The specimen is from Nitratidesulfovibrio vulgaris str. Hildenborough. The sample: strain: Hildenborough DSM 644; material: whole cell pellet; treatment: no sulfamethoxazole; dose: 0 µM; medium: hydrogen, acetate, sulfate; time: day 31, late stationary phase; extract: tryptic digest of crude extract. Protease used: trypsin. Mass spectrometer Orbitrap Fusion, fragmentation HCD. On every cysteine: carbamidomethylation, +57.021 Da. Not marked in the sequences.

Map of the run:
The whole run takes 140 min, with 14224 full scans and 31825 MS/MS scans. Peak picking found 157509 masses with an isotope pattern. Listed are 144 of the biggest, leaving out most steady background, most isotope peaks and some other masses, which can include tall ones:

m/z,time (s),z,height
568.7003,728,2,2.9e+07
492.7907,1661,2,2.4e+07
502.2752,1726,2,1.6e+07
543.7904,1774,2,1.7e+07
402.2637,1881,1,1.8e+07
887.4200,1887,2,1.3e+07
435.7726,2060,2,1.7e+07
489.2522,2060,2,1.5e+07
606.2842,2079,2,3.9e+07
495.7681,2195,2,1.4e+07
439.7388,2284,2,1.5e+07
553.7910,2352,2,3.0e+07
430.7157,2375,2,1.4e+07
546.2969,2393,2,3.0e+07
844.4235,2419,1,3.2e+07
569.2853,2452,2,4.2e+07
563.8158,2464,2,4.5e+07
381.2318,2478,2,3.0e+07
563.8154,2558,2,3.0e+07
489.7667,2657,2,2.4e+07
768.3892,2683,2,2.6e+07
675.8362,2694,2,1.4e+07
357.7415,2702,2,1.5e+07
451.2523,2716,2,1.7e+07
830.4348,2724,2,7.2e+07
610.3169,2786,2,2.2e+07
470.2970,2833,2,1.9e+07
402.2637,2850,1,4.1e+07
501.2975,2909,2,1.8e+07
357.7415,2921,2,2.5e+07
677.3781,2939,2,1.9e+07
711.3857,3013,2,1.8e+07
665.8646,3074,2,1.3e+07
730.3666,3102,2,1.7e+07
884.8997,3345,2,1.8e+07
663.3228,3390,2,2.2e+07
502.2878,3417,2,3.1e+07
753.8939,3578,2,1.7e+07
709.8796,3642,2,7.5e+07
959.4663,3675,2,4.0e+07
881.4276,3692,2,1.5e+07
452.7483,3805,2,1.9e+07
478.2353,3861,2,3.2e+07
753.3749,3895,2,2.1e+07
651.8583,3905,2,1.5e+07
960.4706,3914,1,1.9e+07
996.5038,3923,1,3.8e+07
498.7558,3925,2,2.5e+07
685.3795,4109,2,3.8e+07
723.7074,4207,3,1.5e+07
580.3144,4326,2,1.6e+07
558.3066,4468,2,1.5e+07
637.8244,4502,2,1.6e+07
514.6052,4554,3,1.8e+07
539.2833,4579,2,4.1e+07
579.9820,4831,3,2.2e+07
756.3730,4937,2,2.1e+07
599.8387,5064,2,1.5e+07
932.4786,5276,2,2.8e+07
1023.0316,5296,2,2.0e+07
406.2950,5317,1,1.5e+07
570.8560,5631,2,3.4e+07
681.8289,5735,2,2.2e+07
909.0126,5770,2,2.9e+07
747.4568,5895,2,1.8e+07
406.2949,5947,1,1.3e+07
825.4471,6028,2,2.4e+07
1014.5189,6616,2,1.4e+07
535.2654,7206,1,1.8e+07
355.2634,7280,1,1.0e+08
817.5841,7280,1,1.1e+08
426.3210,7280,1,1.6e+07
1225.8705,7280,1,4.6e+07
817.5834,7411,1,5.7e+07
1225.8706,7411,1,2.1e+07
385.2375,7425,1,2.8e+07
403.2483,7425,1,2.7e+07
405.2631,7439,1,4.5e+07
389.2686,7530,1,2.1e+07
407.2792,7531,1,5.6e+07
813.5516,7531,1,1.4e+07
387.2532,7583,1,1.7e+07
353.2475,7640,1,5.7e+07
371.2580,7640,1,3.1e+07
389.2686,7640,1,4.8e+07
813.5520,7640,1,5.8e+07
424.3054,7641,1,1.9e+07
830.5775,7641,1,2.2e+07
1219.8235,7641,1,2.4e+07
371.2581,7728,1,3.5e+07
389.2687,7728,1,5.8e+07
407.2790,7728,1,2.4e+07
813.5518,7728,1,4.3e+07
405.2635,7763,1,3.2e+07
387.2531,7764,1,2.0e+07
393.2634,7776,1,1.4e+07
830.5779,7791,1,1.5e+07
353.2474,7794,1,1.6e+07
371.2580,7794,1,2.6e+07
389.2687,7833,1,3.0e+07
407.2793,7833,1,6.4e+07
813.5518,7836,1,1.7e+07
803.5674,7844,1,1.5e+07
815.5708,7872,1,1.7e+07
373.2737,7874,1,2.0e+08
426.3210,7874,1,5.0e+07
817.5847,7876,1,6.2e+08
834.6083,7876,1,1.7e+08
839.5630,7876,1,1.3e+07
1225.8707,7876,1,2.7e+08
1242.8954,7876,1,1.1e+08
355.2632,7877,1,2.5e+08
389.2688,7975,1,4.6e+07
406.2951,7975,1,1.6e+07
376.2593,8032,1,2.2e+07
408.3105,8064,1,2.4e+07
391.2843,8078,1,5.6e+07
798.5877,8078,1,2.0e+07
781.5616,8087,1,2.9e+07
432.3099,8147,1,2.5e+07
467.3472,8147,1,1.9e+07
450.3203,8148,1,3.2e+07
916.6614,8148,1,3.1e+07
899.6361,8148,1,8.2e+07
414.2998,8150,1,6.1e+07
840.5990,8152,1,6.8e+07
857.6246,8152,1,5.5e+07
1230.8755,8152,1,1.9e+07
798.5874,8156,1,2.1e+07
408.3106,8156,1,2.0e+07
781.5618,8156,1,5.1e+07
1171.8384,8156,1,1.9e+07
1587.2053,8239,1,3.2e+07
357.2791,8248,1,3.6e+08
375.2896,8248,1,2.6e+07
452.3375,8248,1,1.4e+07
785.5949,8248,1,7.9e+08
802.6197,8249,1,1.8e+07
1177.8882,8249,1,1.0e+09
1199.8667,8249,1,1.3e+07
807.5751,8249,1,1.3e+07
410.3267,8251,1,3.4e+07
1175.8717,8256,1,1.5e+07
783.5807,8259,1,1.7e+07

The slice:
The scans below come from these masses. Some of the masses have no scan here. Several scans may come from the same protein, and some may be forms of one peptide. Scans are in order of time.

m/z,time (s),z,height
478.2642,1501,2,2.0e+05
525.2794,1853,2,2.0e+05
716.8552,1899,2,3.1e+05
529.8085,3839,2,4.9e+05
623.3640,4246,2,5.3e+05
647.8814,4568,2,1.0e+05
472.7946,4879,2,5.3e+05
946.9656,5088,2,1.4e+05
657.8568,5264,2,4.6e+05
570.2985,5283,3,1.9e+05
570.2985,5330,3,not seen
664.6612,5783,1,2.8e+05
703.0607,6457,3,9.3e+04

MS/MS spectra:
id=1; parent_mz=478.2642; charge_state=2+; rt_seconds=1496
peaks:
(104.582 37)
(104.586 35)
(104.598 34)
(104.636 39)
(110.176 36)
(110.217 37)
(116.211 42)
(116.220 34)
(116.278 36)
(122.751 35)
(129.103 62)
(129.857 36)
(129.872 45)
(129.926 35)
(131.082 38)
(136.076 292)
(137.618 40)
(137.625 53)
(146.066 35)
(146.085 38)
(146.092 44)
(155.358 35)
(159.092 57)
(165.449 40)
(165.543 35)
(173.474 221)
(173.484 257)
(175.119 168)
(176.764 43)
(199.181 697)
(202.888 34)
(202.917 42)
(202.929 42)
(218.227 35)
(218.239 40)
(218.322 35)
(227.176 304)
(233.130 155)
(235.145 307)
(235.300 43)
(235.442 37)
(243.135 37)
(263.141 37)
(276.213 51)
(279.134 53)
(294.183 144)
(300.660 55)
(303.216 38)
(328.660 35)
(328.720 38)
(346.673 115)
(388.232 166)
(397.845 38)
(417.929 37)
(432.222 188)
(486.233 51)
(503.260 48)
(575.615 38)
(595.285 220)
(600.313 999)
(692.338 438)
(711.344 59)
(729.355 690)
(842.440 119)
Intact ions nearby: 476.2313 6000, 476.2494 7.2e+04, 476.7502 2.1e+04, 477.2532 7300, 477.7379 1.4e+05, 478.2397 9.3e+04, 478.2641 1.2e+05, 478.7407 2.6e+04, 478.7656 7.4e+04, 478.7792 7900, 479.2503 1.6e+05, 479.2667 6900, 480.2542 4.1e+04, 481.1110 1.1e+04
Peptide: LIEPDNVR
Certainty: 0.99
What each peak is:
175.12  y1+
199.18  a2+
227.18  b2+
243.14  IE internal
300.66  y5++
388.23  y3+
486.23  y4-NH3+
503.26  y4+
600.31  y5+
711.34  y6-H2O+
729.36  y6+
842.44  y7+

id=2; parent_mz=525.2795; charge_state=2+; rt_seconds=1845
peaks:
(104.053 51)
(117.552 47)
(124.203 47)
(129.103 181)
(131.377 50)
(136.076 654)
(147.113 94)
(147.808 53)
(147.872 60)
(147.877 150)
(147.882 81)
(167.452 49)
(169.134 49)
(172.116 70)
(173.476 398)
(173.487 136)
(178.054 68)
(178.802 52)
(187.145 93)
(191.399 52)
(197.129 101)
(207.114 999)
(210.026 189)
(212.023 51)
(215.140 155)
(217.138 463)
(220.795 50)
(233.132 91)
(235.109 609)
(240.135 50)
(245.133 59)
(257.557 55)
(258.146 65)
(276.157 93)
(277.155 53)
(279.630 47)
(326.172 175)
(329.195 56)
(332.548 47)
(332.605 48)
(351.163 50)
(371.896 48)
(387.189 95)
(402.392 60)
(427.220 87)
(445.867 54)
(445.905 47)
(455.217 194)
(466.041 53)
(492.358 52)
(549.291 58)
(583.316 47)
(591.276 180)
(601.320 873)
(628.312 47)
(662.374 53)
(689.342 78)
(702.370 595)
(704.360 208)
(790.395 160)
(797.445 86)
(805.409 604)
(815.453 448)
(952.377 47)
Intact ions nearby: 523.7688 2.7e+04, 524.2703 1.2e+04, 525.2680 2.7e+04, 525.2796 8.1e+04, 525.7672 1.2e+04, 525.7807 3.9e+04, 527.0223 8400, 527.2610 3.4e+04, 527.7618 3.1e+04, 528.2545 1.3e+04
Peptide: AYLTPVEEK
Certainty: 0.99
What each peak is:
129.10  y1-H2O+
136.08  imm(Y)
147.11  y1+
169.13  PV-CO internal
187.15  LT-CO internal
197.13  PV internal
207.11  a2+
215.14  LT internal
235.11  b2+
258.15  y2-H2O+
276.16  y2+
277.16  YL internal
326.17  PVE internal
387.19  y3-H2O+
427.22  TPVE internal
455.22  PVEE internal
583.32  y5-H2O+
601.32  y5+
702.37  y6+
797.45  y7-H2O+
815.45  y7+

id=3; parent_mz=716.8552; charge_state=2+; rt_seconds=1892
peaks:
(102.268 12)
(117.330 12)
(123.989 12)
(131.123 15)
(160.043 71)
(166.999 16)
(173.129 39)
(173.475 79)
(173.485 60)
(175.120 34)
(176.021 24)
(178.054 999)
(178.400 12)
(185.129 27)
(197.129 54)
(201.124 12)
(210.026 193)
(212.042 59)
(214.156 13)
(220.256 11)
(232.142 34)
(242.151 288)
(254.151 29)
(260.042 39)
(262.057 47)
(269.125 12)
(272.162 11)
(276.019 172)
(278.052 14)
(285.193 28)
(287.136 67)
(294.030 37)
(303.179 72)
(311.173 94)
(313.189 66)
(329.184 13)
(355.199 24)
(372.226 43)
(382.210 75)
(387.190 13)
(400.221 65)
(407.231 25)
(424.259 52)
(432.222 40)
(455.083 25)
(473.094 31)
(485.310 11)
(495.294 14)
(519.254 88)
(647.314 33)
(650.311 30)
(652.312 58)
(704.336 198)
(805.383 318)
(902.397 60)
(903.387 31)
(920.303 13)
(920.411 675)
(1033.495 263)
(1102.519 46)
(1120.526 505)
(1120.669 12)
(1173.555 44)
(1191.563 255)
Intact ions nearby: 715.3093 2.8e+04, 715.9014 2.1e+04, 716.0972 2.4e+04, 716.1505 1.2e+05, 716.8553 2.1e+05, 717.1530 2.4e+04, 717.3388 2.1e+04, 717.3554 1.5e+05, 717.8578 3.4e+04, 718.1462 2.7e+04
Peptide: GAIASIDTGQSEAGR
Certainty: 0.99
What each peak is:
173.13  SI-CO internal
175.12  y1+
185.13  AI internal
201.12  SI internal
214.16  a3+
232.14  y2+
242.15  b3+
254.15  IAS-H2O internal
269.13  TGQ-H2O internal
272.16  IAS internal
285.19  a4+
287.14  TGQ internal
303.18  y3+
313.19  b4+
372.23  a5+
382.21  b5-H2O+
387.19  ASID internal
400.22  b5+
432.22  y4+
495.29  b6-H2O+
519.25  y5+
647.31  y6+
704.34  y7+
805.38  y8+
902.40  y9-H2O+
903.39  y9-NH3+
920.41  y9+
1033.50  y10+
1102.52  y11-H2O+
1120.53  y11+
1173.56  y12-H2O+
1191.56  y12+

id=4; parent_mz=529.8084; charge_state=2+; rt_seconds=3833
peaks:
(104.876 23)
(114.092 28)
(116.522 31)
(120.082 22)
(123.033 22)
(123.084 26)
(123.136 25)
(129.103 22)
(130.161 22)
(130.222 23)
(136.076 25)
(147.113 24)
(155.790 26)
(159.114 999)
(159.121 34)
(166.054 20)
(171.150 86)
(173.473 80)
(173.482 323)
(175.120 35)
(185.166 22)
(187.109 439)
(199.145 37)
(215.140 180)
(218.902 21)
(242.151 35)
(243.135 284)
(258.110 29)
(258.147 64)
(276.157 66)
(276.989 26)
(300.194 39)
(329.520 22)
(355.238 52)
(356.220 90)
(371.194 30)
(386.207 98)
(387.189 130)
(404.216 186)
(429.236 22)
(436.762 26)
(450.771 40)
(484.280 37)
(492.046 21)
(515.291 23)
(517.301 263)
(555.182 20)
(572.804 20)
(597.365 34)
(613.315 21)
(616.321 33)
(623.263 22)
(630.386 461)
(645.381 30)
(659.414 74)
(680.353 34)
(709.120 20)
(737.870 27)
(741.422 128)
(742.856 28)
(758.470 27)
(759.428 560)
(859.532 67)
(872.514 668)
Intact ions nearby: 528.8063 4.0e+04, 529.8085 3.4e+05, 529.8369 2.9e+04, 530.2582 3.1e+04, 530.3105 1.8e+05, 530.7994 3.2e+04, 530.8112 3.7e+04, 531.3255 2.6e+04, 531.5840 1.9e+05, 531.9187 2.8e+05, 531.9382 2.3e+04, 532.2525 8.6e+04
Peptide: SVIELLQEK
Certainty: 0.99
What each peak is:
129.10  y1-H2O+
147.11  y1+
159.11  a2+
187.11  b2+
215.14  IE-CO internal
242.15  LQ internal
243.14  IE internal
258.11  QE internal
258.15  y2-H2O+
276.16  y2+
300.19  b3+
355.24  LLQ internal
356.22  IEL internal
371.19  LQE internal
386.21  y3-H2O+
387.19  y3-NH3+
404.22  y3+
429.24  b4+
436.76  y7++
484.28  ELLQ internal
517.30  y4+
630.39  y5+
741.42  y6-H2O+
759.43  y6+
872.51  y7+

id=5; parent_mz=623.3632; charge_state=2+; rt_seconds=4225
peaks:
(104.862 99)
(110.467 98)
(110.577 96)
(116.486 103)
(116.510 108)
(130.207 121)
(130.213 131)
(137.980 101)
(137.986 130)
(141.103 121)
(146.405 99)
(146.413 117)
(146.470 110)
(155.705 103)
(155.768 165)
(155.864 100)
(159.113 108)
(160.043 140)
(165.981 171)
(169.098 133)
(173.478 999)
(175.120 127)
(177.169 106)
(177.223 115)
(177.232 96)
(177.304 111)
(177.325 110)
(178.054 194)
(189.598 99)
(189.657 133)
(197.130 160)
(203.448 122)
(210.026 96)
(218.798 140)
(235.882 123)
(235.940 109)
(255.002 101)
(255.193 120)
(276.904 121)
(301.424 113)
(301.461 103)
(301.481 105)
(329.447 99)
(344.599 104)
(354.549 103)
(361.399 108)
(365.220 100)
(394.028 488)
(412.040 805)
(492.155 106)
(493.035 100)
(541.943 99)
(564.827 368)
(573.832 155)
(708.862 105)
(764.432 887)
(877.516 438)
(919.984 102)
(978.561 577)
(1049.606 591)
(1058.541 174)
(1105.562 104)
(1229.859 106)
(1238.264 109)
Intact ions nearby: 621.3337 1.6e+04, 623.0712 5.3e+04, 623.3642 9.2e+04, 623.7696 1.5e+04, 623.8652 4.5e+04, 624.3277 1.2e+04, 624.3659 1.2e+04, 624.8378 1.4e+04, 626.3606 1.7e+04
Peptide: VPATIYIEAIR
Certainty: 0.99
What each peak is:
175.12  y1+
197.13  b2+
564.83  y10-H2O++
573.83  y10++
764.43  y6+
877.52  y7+
978.56  y8+
1049.61  y9+

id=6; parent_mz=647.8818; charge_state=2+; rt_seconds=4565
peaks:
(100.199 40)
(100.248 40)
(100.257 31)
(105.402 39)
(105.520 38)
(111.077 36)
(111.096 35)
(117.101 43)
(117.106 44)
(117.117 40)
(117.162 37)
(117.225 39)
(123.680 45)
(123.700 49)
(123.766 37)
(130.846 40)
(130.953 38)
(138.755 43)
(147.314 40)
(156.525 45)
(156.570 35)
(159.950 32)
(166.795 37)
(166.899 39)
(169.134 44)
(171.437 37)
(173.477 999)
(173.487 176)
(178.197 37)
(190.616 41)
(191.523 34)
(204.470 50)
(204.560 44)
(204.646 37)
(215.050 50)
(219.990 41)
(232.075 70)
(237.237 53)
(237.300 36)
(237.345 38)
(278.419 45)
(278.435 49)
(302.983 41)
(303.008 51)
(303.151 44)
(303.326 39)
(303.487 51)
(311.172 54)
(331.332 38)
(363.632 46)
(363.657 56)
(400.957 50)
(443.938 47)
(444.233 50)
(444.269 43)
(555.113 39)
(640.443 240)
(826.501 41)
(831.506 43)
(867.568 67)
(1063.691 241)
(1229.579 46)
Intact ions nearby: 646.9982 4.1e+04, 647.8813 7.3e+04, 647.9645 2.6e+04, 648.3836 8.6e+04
Peptide: ACPVNIPVLALK
Certainty: 0.90
What each peak is:
232.08  b2+
640.44  y6+
867.57  y8+
1063.69  y10+

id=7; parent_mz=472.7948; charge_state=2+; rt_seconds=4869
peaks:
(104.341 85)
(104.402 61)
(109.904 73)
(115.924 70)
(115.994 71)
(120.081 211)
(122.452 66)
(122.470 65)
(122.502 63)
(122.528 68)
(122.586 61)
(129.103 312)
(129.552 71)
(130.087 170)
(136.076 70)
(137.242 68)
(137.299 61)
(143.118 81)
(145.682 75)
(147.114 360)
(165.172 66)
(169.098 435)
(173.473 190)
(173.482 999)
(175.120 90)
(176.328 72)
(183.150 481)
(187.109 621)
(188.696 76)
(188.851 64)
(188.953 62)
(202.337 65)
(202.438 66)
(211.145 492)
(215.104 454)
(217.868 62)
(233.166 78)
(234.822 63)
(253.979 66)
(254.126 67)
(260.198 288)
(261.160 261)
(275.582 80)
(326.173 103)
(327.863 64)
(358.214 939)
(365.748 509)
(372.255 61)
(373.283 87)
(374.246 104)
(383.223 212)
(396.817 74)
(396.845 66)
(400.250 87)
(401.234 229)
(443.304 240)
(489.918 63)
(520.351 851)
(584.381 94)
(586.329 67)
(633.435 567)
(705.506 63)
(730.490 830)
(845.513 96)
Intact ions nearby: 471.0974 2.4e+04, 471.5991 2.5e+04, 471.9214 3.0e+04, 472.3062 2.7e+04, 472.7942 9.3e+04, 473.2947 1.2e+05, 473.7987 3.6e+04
Peptide: VDPLFIIK
Certainty: 0.99
What each peak is:
120.08  imm(F)
129.10  y1-H2O+
130.09  y1-NH3+
147.11  y1+
187.11  a2+
215.10  b2+
260.20  y2+
326.17  DPL internal
358.21  PLF internal
365.75  y6++
373.28  y3+
374.25  LFI internal
520.35  y4+
584.38  PLFII internal
633.44  y5+
730.49  y6+
845.51  y7+

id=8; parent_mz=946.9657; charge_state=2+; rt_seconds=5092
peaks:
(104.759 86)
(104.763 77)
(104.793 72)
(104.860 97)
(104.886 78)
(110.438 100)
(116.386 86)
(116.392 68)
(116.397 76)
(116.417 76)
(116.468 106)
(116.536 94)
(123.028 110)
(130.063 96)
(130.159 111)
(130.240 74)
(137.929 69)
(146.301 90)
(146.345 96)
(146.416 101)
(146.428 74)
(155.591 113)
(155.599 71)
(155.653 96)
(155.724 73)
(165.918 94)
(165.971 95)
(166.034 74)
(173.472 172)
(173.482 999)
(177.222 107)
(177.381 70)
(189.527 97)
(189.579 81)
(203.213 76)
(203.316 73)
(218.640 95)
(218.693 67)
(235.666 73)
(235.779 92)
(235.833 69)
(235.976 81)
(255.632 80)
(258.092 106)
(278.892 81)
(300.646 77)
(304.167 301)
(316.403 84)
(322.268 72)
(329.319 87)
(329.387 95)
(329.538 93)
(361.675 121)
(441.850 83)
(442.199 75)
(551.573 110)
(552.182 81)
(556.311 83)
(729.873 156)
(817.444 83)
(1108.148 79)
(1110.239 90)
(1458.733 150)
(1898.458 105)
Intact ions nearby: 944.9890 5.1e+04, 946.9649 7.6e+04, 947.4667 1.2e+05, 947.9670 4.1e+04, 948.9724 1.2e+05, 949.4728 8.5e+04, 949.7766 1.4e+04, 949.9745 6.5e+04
Peptide: VFGMPCEGVVDVTQVQK
Certainty: 0.60
What each peak is:
304.17  b3+
729.87  y13++
817.44  y7+
1458.73  y13+

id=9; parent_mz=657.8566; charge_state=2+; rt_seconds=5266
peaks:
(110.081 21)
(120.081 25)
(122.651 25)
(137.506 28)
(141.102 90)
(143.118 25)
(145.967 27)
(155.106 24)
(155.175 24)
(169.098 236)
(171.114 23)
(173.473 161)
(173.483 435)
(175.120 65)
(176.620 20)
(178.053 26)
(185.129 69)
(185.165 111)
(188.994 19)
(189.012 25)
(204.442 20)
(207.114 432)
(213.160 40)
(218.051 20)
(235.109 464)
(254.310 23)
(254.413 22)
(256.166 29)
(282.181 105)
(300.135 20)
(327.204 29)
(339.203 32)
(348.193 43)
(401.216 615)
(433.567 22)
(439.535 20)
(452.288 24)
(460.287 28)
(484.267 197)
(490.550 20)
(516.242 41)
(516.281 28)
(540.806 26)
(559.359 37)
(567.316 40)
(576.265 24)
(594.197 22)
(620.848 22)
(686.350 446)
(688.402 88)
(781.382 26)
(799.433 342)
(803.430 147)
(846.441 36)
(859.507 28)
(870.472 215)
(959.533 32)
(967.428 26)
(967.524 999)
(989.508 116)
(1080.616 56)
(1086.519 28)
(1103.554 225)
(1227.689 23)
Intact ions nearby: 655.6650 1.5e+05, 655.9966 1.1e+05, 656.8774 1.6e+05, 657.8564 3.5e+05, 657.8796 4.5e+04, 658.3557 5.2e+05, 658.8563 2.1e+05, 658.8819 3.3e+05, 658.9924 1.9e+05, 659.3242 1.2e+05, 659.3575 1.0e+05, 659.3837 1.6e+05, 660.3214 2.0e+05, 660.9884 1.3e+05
Peptide: SFLPALGIDPER
Certainty: 0.99
What each peak is:
120.08  imm(F)
141.10  PA-CO internal
143.12  LG-CO internal
169.10  PA internal
171.11  LG internal
175.12  y1+
185.13  AL internal
207.11  a2+
235.11  b2+
282.18  LPA internal
339.20  PALG internal
348.19  b3+
401.22  y3+
452.29  PALGI internal
484.27  y9++
516.24  y4+
516.28  b5+
540.81  y10++
567.32  PALGID internal
686.35  y6+
799.43  y7+
870.47  y8+
967.52  y9+
1080.62  y10+
1227.69  y11+
Probably co-isolated: LVNWDEVATRL [z=2] - b2+ 213.16, b3+ 327.20, y4+ 460.29, y5+ 559.36, y6+ 688.40, y7+ 803.43, y8+ 989.51, y9+ 1103.55

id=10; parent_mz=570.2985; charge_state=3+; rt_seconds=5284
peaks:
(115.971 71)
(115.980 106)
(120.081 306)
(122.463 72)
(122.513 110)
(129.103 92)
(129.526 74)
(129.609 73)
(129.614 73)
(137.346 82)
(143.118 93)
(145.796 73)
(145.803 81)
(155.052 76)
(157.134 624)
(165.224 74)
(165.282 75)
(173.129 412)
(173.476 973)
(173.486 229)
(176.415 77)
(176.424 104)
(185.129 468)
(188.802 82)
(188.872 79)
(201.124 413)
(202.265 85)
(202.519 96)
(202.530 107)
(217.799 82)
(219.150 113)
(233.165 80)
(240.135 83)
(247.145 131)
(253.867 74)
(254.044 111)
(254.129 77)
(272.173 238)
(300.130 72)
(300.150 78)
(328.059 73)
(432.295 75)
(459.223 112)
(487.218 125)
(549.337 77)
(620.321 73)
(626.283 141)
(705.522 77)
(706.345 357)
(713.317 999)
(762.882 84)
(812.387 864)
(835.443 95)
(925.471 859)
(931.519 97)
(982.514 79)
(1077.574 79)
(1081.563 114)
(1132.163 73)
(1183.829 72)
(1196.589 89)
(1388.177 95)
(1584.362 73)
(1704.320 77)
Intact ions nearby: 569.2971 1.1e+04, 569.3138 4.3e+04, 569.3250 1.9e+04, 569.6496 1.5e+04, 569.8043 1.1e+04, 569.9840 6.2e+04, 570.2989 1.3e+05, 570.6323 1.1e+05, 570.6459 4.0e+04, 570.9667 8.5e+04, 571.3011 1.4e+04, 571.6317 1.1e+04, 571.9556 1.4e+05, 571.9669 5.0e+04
Peptide: ALISGADGVLVSGCHPR
Certainty: 0.99
What each peak is:
157.13  a2+
173.13  IS-CO internal
185.13  b2+
201.12  IS internal
272.17  y2+
626.28  y5+
706.35  y14++
713.32  y6+
762.88  y15++
812.39  y7+
925.47  y8+
1081.56  y10+
1196.59  y11+

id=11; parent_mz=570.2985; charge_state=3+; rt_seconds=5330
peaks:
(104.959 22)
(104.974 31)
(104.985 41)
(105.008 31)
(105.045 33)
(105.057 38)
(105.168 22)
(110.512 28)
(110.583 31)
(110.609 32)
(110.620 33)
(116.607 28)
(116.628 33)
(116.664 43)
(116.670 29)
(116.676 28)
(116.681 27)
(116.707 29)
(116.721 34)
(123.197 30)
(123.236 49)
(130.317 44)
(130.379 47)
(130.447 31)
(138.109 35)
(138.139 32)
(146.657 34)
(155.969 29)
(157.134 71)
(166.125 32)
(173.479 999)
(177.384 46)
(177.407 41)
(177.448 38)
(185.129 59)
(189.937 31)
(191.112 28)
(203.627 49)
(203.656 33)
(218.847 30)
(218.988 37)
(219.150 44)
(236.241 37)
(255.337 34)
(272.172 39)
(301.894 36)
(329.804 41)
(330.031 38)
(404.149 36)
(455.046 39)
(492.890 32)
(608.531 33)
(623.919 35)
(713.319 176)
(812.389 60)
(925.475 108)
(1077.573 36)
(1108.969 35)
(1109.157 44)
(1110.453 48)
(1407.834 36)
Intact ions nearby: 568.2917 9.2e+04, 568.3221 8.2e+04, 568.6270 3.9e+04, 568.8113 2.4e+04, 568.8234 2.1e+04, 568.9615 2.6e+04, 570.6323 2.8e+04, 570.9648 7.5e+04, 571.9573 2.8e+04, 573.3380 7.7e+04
Same precursor as scan 10. Recurring here: scan 10's b2+, y2+, y6+, y7+ and y8+.
Peptide: ALISGADGVLVSGCHPR
Certainty: 0.90
What each peak is:
157.13  a2+
185.13  b2+
272.17  y2+
713.32  y6+
812.39  y7+
925.48  y8+

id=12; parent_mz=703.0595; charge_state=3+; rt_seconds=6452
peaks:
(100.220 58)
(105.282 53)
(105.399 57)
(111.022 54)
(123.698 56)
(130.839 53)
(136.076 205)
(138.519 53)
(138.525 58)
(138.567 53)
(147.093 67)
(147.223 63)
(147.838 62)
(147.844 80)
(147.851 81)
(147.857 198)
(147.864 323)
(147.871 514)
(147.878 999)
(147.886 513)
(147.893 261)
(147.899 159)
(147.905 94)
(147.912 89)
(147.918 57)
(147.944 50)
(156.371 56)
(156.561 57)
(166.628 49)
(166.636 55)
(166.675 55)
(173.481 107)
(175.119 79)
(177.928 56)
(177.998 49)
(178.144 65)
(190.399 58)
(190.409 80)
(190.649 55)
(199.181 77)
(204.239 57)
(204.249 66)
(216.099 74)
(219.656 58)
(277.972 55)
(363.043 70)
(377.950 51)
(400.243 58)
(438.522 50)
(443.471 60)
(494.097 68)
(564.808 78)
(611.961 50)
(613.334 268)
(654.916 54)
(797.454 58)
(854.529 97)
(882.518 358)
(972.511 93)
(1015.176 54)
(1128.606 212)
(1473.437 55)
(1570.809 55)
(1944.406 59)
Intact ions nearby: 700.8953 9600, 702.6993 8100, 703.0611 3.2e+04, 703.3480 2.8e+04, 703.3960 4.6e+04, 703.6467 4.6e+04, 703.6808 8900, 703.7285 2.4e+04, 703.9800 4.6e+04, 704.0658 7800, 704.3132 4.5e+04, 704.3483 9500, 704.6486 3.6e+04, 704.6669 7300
Peptide: APLRPLAYPPAGSLAQSLER
Certainty: 0.60
What each peak is:
136.08  imm(Y)
175.12  y1+
564.81  y11++
613.33  y12++
854.53  a8+
882.52  b8+
1128.61  y11+

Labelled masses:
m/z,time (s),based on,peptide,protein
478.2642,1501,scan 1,LIEPDNVR,"Hydrogenase, iron-sulfur cluster-binding subunit, putative (Q729F0)"
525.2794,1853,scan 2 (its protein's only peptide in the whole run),AYLTPVEEK,DUF465 domain-containing protein (Q72CA8) (rests on one peptide)
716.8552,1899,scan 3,GAIASIDTGQSEAGR,glnP
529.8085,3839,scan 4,SVIELLQEK,"Hydrogenase, iron-sulfur cluster-binding subunit, putative (Q729F0)"
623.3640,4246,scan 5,VPATIYIEAIR,glnP
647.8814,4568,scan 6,ACPVNIPVLALK,"Hydrogenase, iron-sulfur cluster-binding subunit, putative (Q729F0)"
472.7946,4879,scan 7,VDPLFIIK,"Hydrogenase, iron-sulfur cluster-binding subunit, putative (Q729F0)"
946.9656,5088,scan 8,VFGMPCEGVVDVTQVQK (uncertain),"Hydrogenase, iron-sulfur cluster-binding subunit, putative (Q729F0), if the peptide is right"
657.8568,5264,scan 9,SFLPALGIDPER,"Hydrogenase, iron-sulfur cluster-binding subunit, putative (Q729F0)"
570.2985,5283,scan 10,ALISGADGVLVSGCHPR,"Hydrogenase, iron-sulfur cluster-binding subunit, putative (Q729F0)"
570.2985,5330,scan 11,ALISGADGVLVSGCHPR,"Hydrogenase, iron-sulfur cluster-binding subunit, putative (Q729F0)"
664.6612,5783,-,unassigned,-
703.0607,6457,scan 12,APLRPLAYPPAGSLAQSLER (uncertain),"Hydrogenase, iron-sulfur cluster-binding subunit, putative (Q729F0), if the peptide is right"

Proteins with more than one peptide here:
- Scans 1, 4, 6, 7, 9, 10 and 11: 6 peptides of Hydrogenase, iron-sulfur cluster-binding subunit, putative (DVU_2401, Q729F0). These scans cover residues 49-73, 93-104, 249-265 and 443-454 of its 494 residues. Scans 8 and 12 may belong here too.
- Scans 3 and 5: 2 peptides of Putative glutamine transport system permease protein GlnP (glnP, Q72FV7). These scans cover residues 55-65 and 112-126 of its 223 residues.